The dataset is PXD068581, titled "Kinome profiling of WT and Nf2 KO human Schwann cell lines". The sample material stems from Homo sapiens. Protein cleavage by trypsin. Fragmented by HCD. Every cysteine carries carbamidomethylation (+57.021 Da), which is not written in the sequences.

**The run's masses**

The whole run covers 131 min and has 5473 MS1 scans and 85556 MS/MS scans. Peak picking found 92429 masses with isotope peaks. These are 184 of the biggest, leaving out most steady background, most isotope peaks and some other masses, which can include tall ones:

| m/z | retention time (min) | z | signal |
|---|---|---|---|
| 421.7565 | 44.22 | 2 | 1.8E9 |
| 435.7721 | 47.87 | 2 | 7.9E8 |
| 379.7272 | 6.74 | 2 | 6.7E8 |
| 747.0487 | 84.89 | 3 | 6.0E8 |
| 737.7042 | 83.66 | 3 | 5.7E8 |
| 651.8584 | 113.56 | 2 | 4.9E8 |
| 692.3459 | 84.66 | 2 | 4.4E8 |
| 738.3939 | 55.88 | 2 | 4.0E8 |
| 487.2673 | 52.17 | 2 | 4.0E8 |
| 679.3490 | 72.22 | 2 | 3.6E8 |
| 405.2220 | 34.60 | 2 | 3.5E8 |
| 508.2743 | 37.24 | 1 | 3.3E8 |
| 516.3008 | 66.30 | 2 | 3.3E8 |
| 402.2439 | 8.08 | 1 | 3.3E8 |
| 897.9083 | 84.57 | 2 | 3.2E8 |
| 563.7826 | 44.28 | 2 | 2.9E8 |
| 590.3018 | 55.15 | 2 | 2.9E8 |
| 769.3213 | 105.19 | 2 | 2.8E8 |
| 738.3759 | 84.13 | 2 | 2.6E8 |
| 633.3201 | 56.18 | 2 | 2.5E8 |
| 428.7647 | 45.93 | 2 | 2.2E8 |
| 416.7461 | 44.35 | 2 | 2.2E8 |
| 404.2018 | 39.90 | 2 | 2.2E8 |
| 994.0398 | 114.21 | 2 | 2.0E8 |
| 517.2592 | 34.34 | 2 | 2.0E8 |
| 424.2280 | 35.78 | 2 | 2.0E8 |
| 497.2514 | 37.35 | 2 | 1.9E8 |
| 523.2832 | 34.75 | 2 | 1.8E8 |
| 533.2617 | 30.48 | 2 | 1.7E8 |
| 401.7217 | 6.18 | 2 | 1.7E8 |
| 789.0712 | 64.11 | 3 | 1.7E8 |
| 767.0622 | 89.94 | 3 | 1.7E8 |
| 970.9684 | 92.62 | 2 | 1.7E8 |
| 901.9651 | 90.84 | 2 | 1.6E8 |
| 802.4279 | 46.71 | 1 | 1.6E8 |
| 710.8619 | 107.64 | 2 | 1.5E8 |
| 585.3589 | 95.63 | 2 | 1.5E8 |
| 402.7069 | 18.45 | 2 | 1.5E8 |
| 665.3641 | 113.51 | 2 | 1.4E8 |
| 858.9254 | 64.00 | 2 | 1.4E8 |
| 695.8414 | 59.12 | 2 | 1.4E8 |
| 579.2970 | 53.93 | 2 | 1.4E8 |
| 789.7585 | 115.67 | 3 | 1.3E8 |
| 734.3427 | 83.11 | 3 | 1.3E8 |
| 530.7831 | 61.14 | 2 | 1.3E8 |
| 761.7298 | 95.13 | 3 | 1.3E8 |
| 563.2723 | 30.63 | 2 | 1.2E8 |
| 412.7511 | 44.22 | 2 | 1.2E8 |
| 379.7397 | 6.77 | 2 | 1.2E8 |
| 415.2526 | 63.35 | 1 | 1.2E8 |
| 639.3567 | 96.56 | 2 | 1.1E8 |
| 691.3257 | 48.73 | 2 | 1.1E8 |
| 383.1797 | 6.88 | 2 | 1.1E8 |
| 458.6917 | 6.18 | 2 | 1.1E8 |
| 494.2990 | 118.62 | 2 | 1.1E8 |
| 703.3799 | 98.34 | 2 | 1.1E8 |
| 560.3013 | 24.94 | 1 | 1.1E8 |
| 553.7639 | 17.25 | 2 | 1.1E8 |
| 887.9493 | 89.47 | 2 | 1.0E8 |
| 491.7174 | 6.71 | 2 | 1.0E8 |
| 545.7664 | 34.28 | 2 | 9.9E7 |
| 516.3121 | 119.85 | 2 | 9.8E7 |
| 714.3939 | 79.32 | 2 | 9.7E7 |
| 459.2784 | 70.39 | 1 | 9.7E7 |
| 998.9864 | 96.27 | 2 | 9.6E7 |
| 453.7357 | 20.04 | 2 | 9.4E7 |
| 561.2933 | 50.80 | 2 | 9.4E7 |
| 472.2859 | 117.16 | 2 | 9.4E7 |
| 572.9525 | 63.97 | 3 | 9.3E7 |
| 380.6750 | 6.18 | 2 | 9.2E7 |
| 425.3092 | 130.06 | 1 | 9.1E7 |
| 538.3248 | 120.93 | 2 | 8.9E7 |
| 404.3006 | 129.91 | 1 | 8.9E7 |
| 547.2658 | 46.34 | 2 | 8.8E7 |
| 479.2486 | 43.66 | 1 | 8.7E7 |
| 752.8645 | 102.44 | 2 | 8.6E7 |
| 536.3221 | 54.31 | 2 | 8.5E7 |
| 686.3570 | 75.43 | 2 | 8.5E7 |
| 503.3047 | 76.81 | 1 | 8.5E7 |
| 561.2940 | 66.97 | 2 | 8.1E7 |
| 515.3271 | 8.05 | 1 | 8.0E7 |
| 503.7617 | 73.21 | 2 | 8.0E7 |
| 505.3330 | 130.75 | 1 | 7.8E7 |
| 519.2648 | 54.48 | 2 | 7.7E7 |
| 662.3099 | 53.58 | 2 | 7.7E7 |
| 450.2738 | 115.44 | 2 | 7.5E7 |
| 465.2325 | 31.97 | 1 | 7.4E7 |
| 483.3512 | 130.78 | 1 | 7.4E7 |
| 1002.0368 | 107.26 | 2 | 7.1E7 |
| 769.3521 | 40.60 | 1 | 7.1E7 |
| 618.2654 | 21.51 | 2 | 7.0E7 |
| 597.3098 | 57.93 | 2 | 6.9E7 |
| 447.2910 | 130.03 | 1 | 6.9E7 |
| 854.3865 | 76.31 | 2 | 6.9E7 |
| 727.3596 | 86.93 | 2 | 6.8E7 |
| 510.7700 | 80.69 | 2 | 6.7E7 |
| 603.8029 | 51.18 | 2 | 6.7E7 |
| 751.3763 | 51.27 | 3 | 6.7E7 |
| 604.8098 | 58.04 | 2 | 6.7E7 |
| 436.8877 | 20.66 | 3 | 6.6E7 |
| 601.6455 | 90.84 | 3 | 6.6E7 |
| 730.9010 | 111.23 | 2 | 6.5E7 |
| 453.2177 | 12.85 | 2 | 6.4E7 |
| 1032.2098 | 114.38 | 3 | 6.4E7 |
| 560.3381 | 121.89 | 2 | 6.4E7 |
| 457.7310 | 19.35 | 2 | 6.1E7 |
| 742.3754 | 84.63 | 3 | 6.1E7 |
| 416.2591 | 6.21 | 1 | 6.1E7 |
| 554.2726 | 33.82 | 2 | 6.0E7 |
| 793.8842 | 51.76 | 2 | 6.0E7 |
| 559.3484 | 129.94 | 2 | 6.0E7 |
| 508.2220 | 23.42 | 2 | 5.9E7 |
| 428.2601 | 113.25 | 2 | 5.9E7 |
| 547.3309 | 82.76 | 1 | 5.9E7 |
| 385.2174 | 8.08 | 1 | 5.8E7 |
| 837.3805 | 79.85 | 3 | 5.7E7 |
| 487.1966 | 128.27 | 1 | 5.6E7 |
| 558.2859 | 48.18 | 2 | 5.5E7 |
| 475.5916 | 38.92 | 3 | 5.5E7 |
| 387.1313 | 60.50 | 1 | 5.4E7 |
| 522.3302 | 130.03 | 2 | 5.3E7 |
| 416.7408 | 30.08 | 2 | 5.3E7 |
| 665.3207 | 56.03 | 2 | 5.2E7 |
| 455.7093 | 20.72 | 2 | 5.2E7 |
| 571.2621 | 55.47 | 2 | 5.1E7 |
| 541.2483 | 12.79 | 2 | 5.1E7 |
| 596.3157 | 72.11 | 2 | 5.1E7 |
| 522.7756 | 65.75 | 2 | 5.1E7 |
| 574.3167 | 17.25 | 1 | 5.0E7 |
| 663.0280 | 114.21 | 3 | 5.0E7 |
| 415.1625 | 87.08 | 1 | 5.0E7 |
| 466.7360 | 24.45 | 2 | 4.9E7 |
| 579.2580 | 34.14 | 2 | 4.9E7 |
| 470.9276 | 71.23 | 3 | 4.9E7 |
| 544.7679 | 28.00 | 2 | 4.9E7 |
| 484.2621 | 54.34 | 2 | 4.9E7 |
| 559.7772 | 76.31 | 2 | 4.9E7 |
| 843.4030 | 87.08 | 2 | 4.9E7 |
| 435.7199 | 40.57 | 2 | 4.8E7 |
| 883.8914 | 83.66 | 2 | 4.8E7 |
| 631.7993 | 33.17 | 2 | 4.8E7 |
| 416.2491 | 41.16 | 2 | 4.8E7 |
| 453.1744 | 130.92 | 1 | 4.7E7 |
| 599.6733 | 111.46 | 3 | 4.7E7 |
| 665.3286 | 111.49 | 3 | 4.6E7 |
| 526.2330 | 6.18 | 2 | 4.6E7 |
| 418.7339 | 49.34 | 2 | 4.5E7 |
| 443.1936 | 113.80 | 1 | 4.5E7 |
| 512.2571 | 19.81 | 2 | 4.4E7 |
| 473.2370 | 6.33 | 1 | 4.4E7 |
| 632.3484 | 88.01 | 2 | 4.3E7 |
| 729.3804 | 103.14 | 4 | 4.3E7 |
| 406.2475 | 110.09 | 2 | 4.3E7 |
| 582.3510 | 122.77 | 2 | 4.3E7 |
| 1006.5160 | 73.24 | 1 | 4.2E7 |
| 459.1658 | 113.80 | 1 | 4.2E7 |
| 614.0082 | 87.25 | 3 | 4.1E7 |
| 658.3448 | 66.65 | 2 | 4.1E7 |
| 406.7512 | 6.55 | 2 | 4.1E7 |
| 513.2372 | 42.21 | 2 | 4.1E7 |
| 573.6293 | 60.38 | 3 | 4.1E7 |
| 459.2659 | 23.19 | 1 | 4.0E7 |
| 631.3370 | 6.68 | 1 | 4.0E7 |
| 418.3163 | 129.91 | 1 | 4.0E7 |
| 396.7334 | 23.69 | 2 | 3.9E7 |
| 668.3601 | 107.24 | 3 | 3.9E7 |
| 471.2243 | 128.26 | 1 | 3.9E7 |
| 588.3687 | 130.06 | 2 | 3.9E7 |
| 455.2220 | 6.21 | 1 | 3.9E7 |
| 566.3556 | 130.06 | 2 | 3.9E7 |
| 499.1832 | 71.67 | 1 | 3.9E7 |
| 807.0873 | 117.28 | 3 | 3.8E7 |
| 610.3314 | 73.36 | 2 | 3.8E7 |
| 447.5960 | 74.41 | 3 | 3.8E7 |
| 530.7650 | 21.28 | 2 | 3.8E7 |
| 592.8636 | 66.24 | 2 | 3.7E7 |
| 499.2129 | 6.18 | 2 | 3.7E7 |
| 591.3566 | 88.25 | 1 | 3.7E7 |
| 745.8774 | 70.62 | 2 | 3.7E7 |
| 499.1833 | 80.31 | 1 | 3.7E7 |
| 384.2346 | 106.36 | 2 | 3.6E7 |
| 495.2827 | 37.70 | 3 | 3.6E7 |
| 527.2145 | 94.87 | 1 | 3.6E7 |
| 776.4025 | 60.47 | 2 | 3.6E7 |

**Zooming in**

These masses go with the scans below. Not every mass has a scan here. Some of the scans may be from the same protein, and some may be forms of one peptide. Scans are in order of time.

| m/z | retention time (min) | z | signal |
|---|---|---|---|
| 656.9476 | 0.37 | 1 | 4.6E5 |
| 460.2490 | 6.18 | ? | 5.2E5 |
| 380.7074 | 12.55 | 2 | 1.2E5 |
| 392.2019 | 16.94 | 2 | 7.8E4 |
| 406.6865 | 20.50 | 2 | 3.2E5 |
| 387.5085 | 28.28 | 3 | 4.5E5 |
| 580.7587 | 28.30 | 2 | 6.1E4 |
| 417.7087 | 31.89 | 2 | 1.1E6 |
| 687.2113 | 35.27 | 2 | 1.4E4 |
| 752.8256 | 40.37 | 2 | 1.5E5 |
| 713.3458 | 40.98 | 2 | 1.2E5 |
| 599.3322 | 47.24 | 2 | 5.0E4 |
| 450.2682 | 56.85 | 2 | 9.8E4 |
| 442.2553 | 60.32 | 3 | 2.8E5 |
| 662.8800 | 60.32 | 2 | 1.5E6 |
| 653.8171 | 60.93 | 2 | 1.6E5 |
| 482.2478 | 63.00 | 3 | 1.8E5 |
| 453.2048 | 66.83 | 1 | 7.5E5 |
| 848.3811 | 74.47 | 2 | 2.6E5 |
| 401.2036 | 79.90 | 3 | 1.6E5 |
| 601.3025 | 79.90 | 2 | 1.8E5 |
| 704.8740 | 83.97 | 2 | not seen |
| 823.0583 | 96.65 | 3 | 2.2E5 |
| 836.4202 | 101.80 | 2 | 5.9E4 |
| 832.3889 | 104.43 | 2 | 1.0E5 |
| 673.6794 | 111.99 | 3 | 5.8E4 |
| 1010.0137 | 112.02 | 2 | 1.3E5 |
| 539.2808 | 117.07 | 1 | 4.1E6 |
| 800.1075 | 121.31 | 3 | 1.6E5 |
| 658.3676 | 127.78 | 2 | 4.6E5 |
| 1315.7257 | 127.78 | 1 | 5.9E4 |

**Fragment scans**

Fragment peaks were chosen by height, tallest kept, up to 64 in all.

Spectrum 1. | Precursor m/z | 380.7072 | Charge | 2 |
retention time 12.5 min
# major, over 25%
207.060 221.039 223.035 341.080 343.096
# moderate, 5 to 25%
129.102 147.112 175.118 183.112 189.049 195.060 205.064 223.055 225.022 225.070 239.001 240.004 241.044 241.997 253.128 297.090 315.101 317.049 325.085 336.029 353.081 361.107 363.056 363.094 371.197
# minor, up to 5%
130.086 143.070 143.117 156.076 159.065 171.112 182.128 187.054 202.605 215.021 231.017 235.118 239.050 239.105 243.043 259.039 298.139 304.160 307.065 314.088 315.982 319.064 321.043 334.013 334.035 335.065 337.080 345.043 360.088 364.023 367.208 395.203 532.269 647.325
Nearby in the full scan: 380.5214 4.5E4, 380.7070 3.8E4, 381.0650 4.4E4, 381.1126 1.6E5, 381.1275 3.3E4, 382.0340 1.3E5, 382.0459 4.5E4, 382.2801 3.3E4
Candidate peptides:
1. LGSLHPH: very weak
From: Tyrosine-protein kinase receptor UFO (AXL, P30530), if the peptide is right
Peak annotations:
y1: 156.08
y2: 253.13
y6: 647.33
b2: 171.11
y2-H2O: 235.12
a2: 143.12

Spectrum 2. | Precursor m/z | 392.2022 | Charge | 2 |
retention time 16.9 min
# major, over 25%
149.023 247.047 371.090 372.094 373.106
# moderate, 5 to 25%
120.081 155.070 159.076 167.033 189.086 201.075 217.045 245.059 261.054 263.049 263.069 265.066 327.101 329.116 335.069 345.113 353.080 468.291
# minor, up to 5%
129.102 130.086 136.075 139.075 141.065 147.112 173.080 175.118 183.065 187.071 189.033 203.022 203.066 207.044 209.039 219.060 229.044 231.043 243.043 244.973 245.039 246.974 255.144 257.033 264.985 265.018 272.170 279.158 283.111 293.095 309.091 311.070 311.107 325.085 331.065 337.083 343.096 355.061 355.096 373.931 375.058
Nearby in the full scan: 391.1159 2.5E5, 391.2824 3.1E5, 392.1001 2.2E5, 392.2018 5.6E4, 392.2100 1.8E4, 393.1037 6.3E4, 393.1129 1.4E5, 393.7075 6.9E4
Candidate peptides:
1. GEEPVPR: strong
From: Leucine rich adaptor protein 1-like (LURAP1L, Q8IV03)
Peak annotations:
y1: 175.12
y2: 272.17
y4: 468.29
b2: 187.07
y2-NH3: 255.14
a2: 159.08

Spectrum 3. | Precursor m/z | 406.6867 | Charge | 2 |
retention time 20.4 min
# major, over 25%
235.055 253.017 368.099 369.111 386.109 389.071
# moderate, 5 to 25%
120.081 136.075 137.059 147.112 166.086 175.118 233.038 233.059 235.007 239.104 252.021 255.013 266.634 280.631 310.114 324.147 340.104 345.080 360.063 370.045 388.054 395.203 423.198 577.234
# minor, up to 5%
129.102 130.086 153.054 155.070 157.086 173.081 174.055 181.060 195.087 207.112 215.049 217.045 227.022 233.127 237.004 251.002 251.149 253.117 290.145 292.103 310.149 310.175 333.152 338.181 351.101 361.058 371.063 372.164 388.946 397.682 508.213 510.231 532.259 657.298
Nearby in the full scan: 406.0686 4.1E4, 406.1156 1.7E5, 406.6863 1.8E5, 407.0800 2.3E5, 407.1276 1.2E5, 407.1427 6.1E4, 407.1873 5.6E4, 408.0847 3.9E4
Candidate peptides:
1. HGDLHSF: weak
From: Tyrosine-protein kinase receptor UFO (AXL, P30530), if the peptide is right
Peak annotations:
y1: 166.09
y2: 253.12
b2: 195.09
b3: 310.11
b4: 423.20
b5^2+: 280.63
b6^2+: 324.15
y3-H2O: 372.16
y6-H2O: 657.30
b3-H2O: 292.10
a4: 395.20
precursor-H2O^2+: 397.68
F immonium: 120.08

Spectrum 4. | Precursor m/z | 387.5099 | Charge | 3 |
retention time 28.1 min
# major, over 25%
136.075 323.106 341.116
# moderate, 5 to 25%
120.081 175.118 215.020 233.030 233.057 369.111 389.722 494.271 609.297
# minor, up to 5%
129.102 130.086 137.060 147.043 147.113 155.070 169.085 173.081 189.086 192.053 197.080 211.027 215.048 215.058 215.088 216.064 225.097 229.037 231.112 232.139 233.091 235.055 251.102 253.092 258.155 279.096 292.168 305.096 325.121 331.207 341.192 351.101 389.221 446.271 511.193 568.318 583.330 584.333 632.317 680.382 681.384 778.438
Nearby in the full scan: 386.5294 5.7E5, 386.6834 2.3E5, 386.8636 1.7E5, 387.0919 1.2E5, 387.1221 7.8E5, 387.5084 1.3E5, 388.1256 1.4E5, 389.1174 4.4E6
Candidate peptides:
1. EFDHPNVM(ox)R: strong
From: Tyrosine-protein kinase receptor UFO (AXL, P30530)
Peak annotations:
y1: 175.12
y5: 632.32
y2-CH4SO: 258.16
y5-CH4SO: 568.32
b4-H2O: 511.19
F immonium: 120.08

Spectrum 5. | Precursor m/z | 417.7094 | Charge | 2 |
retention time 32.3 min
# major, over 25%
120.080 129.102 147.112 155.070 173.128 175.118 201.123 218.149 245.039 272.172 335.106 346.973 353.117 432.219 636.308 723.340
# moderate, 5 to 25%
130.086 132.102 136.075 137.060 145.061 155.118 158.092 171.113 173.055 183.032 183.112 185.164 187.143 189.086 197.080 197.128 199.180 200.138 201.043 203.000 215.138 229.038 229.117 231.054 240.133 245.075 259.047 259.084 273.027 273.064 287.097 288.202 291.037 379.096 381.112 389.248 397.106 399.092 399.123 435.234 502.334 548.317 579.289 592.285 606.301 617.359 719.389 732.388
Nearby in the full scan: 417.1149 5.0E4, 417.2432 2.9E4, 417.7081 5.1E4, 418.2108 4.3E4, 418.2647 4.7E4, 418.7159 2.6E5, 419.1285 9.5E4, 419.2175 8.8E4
Candidate peptides:
1. DGNLYPR: very strong
From: Syntenin-1 (SDCBP, O00560)
Peak annotations:
y1: 175.12
y2: 272.17
y3: 435.23
y4: 548.32
b2: 173.06
b3: 287.10
y1-NH3: 158.09
a2: 145.06
Y immonium: 136.08

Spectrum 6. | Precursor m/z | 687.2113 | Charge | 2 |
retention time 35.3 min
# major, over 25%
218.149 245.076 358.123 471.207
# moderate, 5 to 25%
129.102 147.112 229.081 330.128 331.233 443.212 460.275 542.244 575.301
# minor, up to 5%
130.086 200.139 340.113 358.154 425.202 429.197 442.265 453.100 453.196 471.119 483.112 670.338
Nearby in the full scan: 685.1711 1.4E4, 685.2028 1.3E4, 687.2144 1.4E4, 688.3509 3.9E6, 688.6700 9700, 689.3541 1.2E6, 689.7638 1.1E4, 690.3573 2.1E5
Candidate peptides: unassigned

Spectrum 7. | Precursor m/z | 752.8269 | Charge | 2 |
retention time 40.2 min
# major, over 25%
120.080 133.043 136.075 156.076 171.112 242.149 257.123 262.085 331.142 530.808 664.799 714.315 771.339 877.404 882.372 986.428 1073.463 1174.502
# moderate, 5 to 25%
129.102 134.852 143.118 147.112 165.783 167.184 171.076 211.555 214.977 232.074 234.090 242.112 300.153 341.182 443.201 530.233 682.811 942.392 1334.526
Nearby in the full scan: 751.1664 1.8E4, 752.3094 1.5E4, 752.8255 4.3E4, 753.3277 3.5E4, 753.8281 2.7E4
Candidate peptides:
1. VACTSSQGPSSWTH: very strong
From: Tyrosine-protein kinase receptor UFO (AXL, P30530)
Peak annotations:
y1: 156.08
y2: 257.12
y3: 443.20
y4: 530.23
y6: 714.32
y7: 771.34
y9: 986.43
y10: 1073.46
y11: 1174.50
y12: 1334.53
b2: 171.11
b3: 331.14
y8-NH3: 882.37
a2: 143.12
int. AC: 232.07
int. CT-CO: 234.09
int. GPS: 242.11
int. CT: 262.09
C(cam) immonium: 133.04

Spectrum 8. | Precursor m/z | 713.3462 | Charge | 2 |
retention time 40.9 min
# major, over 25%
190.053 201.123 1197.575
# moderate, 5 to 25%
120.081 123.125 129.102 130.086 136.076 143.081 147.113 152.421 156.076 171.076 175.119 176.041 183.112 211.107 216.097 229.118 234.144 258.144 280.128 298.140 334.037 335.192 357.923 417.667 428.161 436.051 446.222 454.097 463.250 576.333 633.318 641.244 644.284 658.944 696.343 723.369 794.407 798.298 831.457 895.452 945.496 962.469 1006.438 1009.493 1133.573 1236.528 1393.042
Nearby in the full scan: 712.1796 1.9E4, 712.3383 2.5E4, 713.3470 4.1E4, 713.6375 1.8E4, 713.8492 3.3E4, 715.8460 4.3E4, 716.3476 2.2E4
Candidate peptides:
1. EVSTNTAM(ox)IQTSK: very strong
From: Keratin, type I cytoskeletal 13 (KRT13, P13646) (or a close relative), a common contaminant
Peak annotations:
y1: 147.11
y2: 234.14
y3: 335.19
y4: 463.25
y5: 576.33
y6: 723.37
y7: 794.41
y8: 895.45
y9: 1009.49
y11: 1197.58
b2: 229.12
y1-H2O: 129.10
y1-NH3: 130.09
y4-NH3: 446.22
y8-CH4SO: 831.46
y9-CH4SO: 945.50
y11-CH4SO: 1133.57
b2-H2O: 211.11
b3-H2O: 298.14
a2: 201.12
int. TN: 216.10

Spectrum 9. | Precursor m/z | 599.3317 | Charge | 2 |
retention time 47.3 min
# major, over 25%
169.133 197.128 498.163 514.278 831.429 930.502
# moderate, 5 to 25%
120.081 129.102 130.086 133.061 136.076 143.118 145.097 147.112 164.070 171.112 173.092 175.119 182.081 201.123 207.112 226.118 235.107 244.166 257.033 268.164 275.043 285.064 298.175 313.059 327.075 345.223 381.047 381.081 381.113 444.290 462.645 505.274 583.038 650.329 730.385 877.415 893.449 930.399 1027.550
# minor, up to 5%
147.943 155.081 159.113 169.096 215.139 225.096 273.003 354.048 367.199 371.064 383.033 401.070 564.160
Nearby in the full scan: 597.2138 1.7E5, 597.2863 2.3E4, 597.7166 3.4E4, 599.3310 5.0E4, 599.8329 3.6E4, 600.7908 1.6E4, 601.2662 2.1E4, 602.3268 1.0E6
Candidate peptides:
1. VAPVTGNDVGIR: very strong
From: Syntenin-1 (SDCBP, O00560)
Peak annotations:
y1: 175.12
y3: 345.22
y4: 444.29
y7: 730.39
y8: 831.43
y9: 930.50
y10: 1027.55
y10^2+: 514.28
b2: 171.11
b3: 268.16
y10-H2O^2+: 505.27
a2: 143.12
int. AP: 169.10
int. PV-CO: 169.13
int. PV: 197.13
int. VT: 201.12
int. PVT: 298.18

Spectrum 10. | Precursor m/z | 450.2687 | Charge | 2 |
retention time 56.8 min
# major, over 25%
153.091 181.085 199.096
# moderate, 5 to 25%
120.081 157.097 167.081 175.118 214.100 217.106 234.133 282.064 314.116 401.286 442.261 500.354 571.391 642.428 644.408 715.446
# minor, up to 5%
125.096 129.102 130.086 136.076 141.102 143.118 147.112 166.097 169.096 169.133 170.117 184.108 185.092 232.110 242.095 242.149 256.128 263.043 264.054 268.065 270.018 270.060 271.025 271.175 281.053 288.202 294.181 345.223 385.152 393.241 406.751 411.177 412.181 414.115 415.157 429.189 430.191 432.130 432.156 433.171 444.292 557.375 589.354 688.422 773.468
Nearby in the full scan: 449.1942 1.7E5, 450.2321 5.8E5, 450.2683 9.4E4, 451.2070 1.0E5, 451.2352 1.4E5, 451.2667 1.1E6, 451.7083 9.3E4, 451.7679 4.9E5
Candidate peptides:
1. SPASLVGLR: strong
From: Syntenin-1 (SDCBP, O00560)
Peak annotations:
y1: 175.12
y2: 288.20
y3: 345.22
y4: 444.29
y5: 557.38
y6: 644.41
y7: 715.45
y8^2+: 406.75
b2: 185.09
b3: 256.13
y2-NH3: 271.18
b2-H2O: 167.08
a2: 157.10

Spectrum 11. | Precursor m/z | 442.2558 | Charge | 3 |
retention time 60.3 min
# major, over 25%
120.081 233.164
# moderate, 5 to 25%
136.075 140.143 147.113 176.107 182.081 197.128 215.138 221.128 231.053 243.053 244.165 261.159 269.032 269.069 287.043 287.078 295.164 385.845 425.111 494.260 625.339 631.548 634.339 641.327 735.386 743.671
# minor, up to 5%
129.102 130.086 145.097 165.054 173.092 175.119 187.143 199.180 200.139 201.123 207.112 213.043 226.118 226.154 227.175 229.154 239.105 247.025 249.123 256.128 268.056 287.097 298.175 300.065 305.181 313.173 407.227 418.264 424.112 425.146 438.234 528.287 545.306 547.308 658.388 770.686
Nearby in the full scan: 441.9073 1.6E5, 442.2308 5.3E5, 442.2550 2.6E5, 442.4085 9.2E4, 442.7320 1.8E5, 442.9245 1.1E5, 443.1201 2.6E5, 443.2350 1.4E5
Candidate peptides:
1. TATITVLPQQPR: strong
From: Tyrosine-protein kinase receptor UFO (AXL, P30530)
Peak annotations:
y1: 175.12
y4: 528.29
y5: 625.34
y5^2+: 313.17
b2: 173.09
b3-H2O: 256.13
a2: 145.10

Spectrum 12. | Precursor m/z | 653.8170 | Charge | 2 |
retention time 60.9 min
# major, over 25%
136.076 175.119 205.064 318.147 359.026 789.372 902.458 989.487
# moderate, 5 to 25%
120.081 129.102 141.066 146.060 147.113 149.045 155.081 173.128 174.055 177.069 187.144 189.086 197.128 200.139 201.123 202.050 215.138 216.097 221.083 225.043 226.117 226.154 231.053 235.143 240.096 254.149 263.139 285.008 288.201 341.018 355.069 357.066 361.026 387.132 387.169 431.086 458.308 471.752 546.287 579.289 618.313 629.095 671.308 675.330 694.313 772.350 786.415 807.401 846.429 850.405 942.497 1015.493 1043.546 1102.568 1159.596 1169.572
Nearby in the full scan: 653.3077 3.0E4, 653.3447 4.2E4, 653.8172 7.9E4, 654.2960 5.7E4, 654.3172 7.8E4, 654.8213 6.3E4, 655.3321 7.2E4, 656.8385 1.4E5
Candidate peptides:
1. M(ox)GLSLNEEEIR: very strong
From: Syntenin-1 (SDCBP, O00560)
Peak annotations:
y1: 175.12
y2: 288.20
y4: 546.29
y5: 675.33
y6: 789.37
y7: 902.46
y8: 989.49
y9: 1102.57
y10: 1159.60
b2: 205.06
b3: 318.15
y6-NH3: 772.35
b2-CH4SO: 141.07
b3-CH4SO: 254.15
b4-H2O: 387.17
a2: 177.07

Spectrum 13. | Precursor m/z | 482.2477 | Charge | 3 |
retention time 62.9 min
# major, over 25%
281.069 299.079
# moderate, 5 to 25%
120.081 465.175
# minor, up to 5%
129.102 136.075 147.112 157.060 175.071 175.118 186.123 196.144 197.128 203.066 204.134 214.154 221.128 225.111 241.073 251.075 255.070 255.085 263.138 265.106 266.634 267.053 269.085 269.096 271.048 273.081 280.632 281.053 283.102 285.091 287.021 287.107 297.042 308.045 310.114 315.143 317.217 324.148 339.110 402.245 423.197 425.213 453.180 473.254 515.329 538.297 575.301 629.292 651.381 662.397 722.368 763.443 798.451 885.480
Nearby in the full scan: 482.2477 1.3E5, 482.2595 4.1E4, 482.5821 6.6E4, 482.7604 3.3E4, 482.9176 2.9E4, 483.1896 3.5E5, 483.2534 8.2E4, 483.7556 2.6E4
Candidate peptides:
1. HGDLHSFLLYSR: strong
From: Tyrosine-protein kinase receptor UFO (AXL, P30530)
Peak annotations:
y1: 175.12
y3: 425.21
y4: 538.30
y5: 651.38
y6: 798.45
y7: 885.48
b3: 310.11
b4: 423.20
b5^2+: 280.63
b6^2+: 324.15
b6-H2O^2+: 315.14
F immonium: 120.08
Y immonium: 136.08

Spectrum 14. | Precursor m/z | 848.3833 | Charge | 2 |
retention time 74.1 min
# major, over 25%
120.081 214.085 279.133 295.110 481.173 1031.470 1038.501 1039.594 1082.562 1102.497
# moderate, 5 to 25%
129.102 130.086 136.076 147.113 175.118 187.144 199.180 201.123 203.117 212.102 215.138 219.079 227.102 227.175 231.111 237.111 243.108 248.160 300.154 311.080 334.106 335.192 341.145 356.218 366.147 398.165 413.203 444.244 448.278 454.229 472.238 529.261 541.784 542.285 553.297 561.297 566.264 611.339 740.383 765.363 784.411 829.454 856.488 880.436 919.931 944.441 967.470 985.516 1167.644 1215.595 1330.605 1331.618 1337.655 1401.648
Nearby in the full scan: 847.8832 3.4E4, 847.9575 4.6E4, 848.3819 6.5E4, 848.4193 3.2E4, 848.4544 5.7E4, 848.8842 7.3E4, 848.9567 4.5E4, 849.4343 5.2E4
Candidate peptides:
1. FM(ox)ADIASGM(ox)EYLSTK: very strong
From: Tyrosine-protein kinase receptor UFO (AXL, P30530)
Peak annotations:
y1: 147.11
y2: 248.16
y3: 335.19
y4: 448.28
y5: 611.34
y6: 740.38
y8: 944.44
y9: 1031.47
y10: 1102.50
y11: 1215.60
y12: 1330.61
y13: 1401.65
b2: 295.11
b3: 366.15
b4: 481.17
y1-H2O: 129.10
y1-NH3: 130.09
y8-CH4SO: 880.44
y9-CH4SO: 967.47
y10-CH4SO: 1038.50
y13-CH4SO: 1337.66
b2-CH4SO: 231.11
int. ADI: 300.15
int. M(ox)AD: 334.11
F immonium: 120.08
Y immonium: 136.08
y12 isotope: 1331.62

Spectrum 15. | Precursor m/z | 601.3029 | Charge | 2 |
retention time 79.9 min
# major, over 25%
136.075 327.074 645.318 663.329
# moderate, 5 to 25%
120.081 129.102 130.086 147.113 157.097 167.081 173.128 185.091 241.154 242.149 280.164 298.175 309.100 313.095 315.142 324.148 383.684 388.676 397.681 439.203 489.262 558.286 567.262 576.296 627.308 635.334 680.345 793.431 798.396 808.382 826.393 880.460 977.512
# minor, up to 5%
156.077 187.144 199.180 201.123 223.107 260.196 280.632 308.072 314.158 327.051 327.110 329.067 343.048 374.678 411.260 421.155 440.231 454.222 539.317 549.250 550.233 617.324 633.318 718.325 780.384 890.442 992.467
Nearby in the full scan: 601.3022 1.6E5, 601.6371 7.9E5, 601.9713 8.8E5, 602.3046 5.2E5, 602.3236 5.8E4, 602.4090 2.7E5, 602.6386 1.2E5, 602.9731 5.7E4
Candidate peptides: unknown

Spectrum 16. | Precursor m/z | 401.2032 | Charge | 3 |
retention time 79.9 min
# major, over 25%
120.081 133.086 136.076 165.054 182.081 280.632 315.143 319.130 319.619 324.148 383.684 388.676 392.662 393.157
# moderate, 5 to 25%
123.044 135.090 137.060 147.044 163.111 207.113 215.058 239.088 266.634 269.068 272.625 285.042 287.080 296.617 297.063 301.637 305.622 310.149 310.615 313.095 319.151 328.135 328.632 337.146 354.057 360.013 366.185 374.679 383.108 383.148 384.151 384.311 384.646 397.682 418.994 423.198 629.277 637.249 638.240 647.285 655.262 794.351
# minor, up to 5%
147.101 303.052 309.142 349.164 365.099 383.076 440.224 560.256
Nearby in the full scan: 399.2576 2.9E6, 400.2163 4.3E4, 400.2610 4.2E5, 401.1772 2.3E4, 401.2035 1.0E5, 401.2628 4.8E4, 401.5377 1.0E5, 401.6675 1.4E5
Relative to scan 13, this peptide measures about 243.13 Da lighter. Recurring here: scan 13's b4, b5^2+ and b6^2+. Moved by the same mass: that scan's y3 to 182.08 (y1 here).
Candidate peptides:
1. HGDLHSFLLY: strong
From: Tyrosine-protein kinase receptor UFO (AXL, P30530)
Peak annotations:
y1: 182.08
b4: 423.20
b5: 560.26
b5^2+: 280.63
b6: 647.29
b6^2+: 324.15
b7: 794.35
b7^2+: 397.68
b6-H2O: 629.28
b6-H2O^2+: 315.14
b7-H2O^2+: 388.68
F immonium: 120.08
Y immonium: 136.08

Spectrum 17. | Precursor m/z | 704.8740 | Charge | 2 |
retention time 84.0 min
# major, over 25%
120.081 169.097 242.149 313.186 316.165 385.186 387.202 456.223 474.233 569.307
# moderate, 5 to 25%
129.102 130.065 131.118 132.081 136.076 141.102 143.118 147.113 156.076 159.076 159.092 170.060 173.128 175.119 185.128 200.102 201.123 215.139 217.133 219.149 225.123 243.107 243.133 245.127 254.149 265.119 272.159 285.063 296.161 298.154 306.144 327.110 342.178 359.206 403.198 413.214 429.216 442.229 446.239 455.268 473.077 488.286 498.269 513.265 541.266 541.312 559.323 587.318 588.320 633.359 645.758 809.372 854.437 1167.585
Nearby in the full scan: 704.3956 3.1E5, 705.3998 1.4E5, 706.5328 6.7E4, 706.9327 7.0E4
Candidate peptides:
1. IQALEAELQAVSH: very strong
From: Golgin subfamily A member 3 (GOLGA3, Q08378)
Peak annotations:
y1: 156.08
y2: 243.11
y3: 342.18
y4: 413.21
y5: 541.27
y8: 854.44
y11: 1167.59
b2: 242.15
b3: 313.19
b2-NH3: 225.12
b3-NH3: 296.16

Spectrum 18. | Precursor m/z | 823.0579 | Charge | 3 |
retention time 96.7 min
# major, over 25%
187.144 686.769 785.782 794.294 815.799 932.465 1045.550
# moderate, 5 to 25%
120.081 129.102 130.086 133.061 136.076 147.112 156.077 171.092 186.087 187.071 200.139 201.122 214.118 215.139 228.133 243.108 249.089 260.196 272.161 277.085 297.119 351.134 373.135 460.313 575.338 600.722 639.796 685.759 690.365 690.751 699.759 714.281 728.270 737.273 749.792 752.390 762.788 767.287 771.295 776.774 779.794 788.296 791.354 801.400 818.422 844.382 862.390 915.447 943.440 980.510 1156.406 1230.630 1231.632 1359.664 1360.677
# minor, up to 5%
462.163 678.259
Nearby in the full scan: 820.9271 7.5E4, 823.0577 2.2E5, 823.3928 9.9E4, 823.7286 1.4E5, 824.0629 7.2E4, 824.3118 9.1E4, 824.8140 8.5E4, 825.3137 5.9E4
Candidate peptides:
1. TLGEGEFGAVM(ox)EGQLNQDDSILK: very strong
From: Tyrosine-protein kinase receptor UFO (AXL, P30530)
Peak annotations:
y1: 147.11
y2: 260.20
y3^2+: 187.14
y4: 460.31
y5: 575.34
y6: 690.37
y7: 818.42
y8: 932.47
y9: 1045.55
y11: 1230.63
y12: 1359.66
b2: 215.14
b3: 272.16
b8: 791.35
b9: 862.39
y1-H2O: 129.10
y1-NH3: 130.09
y7-NH3: 801.40
y8-NH3: 915.45
b9-H2O: 844.38
int. GAV: 228.13
int. GEGE: 373.14
int. M(ox)EGQ: 462.16
F immonium: 120.08
y12 isotope: 1360.68

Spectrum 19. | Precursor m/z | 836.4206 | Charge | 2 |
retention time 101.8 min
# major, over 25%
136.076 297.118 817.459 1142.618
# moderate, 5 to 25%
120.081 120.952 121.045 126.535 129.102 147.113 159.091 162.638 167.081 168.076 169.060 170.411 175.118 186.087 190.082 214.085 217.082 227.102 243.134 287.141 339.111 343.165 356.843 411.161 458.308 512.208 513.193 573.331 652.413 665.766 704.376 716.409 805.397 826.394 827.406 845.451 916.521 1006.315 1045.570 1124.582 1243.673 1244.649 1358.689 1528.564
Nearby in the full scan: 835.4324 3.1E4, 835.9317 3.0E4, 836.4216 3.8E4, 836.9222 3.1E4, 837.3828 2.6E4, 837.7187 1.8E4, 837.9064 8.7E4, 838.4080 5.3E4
Candidate peptides:
1. QGQDTPEVLMDIGLR: very strong
From: Tyrosine-protein kinase receptor UFO (AXL, P30530)
Peak annotations:
y1: 175.12
y4: 458.31
y5: 573.33
y6: 704.38
y7: 817.46
y8: 916.52
y9: 1045.57
y10: 1142.62
y11: 1243.67
y12: 1358.69
b2: 186.09
b2-H2O: 168.08
b2-NH3: 169.06
b3-NH3: 297.12
b4-H2O: 411.16
b5-H2O: 512.21
b5-NH3: 513.19
precursor-H2O^2+: 827.41
int. DT: 217.08
int. PE: 227.10

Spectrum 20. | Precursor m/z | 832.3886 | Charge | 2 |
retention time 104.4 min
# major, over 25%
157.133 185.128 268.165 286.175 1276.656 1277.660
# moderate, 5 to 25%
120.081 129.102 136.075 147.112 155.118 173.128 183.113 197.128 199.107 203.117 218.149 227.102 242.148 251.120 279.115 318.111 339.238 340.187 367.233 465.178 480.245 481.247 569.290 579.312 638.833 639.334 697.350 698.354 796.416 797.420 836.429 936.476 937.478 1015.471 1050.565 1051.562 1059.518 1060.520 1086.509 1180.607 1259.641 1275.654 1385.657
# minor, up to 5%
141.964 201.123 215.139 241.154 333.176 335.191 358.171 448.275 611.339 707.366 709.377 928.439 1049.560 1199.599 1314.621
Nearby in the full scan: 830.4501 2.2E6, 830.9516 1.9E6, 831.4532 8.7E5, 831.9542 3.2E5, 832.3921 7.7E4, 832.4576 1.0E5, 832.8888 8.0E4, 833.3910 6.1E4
Compared with scan 14, this peptide measures about 31.99 Da lighter. The peaks in common include that scan's y1, y3, y4 and y5.
Candidate peptides:
1. FMADIASGMEYLSTK: strong
From: Tyrosine-protein kinase receptor UFO (AXL, P30530)
Peak annotations:
y1: 147.11
y3: 335.19
y4: 448.28
y5: 611.34
y8: 928.44
y9: 1015.47
y10: 1086.51
y11: 1199.60
y12: 1314.62
y13: 1385.66
b2: 279.12
b4: 465.18
y1-H2O: 129.10
a2: 251.12
F immonium: 120.08
Y immonium: 136.08

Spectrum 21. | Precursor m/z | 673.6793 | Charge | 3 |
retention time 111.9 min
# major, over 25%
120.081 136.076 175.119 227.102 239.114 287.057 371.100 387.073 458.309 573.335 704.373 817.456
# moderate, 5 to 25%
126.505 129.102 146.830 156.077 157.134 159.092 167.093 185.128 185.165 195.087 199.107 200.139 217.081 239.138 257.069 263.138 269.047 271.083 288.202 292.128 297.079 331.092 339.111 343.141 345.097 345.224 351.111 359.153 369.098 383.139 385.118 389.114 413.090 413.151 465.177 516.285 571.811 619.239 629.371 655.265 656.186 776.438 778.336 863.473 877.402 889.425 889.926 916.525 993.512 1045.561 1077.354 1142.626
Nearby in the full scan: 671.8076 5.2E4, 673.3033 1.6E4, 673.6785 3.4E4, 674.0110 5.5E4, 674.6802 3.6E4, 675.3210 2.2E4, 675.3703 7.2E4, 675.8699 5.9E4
Relative to scan 19, this peptide measures about 347.19 Da heavier. Shared peaks include that scan's y1, y4, y5, y6, y7, y8, y9 and y10.
Candidate peptides:
1. LAYQGQDTPEVLMDIGLR: very strong
From: Tyrosine-protein kinase receptor UFO (AXL, P30530)
Peak annotations:
y1: 175.12
y2: 288.20
y3: 345.22
y4: 458.31
y5: 573.34
y6: 704.37
y7: 817.46
y8: 916.53
y9: 1045.56
y10: 1142.63
y10^2+: 571.81
b2: 185.13
b8: 877.40
a2: 157.13
Y immonium: 136.08

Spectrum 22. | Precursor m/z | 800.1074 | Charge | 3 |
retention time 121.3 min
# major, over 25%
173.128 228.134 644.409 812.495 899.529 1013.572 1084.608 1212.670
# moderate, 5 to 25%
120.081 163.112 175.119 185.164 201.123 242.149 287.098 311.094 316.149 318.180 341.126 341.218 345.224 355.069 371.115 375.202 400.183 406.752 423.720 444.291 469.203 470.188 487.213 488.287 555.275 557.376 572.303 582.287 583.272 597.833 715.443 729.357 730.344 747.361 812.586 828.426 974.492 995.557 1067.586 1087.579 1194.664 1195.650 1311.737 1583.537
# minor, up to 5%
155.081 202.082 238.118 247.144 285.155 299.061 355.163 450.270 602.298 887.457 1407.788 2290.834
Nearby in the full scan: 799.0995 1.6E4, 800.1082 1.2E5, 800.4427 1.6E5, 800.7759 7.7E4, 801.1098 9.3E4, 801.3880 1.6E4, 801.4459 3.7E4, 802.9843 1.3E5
Relative to scan 10, the neutral mass is about 1498.78 Da heavier. The peaks in common include scan 10's y1, y3, y4, y5, y6, y7 and y8^2+.
Candidate peptides:
1. SIDNGIFVQLVQANSPASLVGLR: very strong
From: Syntenin-1 (SDCBP, O00560)
Peak annotations:
y1: 175.12
y3: 345.22
y4: 444.29
y5: 557.38
y6: 644.41
y7: 715.44
y8: 812.50
y8^2+: 406.75
y9: 899.53
y9^2+: 450.27
y10: 1013.57
y11: 1084.61
y12: 1212.67
y13: 1311.74
b2: 201.12
b3: 316.15
b5: 487.21
b7: 747.36
b9: 974.49
b10: 1087.58
y10-H2O: 995.56
y11-NH3: 1067.59
y12-H2O: 1194.66
y12-NH3: 1195.65
y12-H2O^2+: 597.83
y14-NH3: 1407.79
b5-H2O: 469.20
b5-NH3: 470.19
b6-H2O: 582.29
b6-NH3: 583.27
b7-H2O: 729.36
b7-NH3: 730.34
b8-H2O: 828.43
a2: 173.13
int. NS: 202.08
int. VQ: 228.13
int. QL: 242.15
int. FV: 247.14
int. NGI: 285.16
int. DNG: 287.10
int. GIF: 318.18
int. VQL: 341.22
int. FVQ: 375.20
int. IDNG: 400.18
int. IFVQ: 488.29
F immonium: 120.08

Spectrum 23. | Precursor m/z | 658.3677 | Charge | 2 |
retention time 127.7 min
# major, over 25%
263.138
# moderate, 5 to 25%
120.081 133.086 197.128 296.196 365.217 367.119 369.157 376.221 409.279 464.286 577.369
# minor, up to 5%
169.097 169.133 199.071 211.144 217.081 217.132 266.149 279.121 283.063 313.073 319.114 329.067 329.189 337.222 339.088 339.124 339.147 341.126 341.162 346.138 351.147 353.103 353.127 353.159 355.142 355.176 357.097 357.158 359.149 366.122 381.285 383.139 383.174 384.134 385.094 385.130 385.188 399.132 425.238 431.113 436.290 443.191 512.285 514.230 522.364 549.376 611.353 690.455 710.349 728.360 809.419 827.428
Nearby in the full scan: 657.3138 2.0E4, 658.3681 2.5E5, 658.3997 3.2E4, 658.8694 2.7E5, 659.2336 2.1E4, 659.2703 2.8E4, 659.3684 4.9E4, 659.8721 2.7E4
Candidate peptides:
1. ESFPAPVVILPF: strong
From: Tyrosine-protein kinase receptor UFO (AXL, P30530)
Peak annotations:
y2: 263.14
y3: 376.22
b2: 217.08
b7: 728.36
b8: 827.43
b2-H2O: 199.07
b3-H2O: 346.14
b4-H2O: 443.19
b5-H2O: 514.23
b7-H2O: 710.35
b8-H2O: 809.42
int. PA: 169.10
int. PV-CO: 169.13
int. PV: 197.13
int. LP: 211.14
int. PAP: 266.15
int. PVV: 296.20
int. PAPV: 365.22
int. PVVI: 409.28
int. PAPVV: 464.29
int. PVVIL: 522.36
int. PAPVVI: 577.37
F immonium: 120.08

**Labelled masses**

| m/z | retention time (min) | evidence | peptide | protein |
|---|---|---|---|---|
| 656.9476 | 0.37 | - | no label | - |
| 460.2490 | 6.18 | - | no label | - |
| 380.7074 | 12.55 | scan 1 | LGSLHPH (only a guess) | AXL, if the peptide is right |
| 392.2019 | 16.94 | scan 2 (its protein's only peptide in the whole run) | GEEPVPR | LURAP1L (rests on one peptide) |
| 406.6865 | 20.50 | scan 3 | HGDLHSF (only a guess) | AXL, if the peptide is right |
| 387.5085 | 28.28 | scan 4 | EFDHPNVM(ox)R | AXL |
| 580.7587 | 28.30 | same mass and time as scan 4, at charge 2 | EFDHPNVM(ox)R | AXL |
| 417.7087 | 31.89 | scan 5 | DGNLYPR | SDCBP |
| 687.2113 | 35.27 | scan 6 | no label | - |
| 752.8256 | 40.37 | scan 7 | VACTSSQGPSSWTH | AXL |
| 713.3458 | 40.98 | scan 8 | EVSTNTAM(ox)IQTSK | KRT13 (or a close relative), a contaminant |
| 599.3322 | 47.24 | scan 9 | VAPVTGNDVGIR | SDCBP |
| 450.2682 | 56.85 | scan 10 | SPASLVGLR | SDCBP |
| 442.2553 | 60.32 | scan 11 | TATITVLPQQPR | AXL |
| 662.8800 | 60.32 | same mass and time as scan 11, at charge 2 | TATITVLPQQPR | AXL |
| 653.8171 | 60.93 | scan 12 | M(ox)GLSLNEEEIR | SDCBP |
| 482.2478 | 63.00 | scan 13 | HGDLHSFLLYSR | AXL |
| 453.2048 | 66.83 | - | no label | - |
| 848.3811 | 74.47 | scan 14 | FM(ox)ADIASGM(ox)EYLSTK | AXL |
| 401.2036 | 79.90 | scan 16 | HGDLHSFLLY | AXL |
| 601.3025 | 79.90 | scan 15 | no label | - |
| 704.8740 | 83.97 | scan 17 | IQALEAELQAVSH | GOLGA3 |
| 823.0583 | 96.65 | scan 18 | TLGEGEFGAVM(ox)EGQLNQDDSILK | AXL |
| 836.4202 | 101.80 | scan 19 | QGQDTPEVLMDIGLR | AXL |
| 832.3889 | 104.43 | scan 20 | FMADIASGMEYLSTK | AXL |
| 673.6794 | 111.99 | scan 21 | LAYQGQDTPEVLMDIGLR | AXL |
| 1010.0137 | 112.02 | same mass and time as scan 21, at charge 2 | LAYQGQDTPEVLMDIGLR | AXL |
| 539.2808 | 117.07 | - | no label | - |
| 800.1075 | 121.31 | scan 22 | SIDNGIFVQLVQANSPASLVGLR | SDCBP |
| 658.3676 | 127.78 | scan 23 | ESFPAPVVILPF | AXL |
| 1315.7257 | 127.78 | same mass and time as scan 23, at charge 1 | ESFPAPVVILPF | AXL |

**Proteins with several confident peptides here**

- Scans 4, 7, 11, 13, 14, 16, 18, 19, 20, 21 and 23: 10 peptides of Tyrosine-protein kinase receptor UFO (AXL, P30530). These scans cover residues 218-229, 309-322, 369-386, 541-563, 591-599, 611-622, 625-636 and 652-666 of its 894 residues. Scans 1 and 3 may belong here too.
- Scans 5, 9, 10, 12 and 22: 5 peptides of Syntenin-1 (SDCBP, O00560). These scans cover residues 42-48, 57-67, 93-104 and 131-153 of its 298 residues.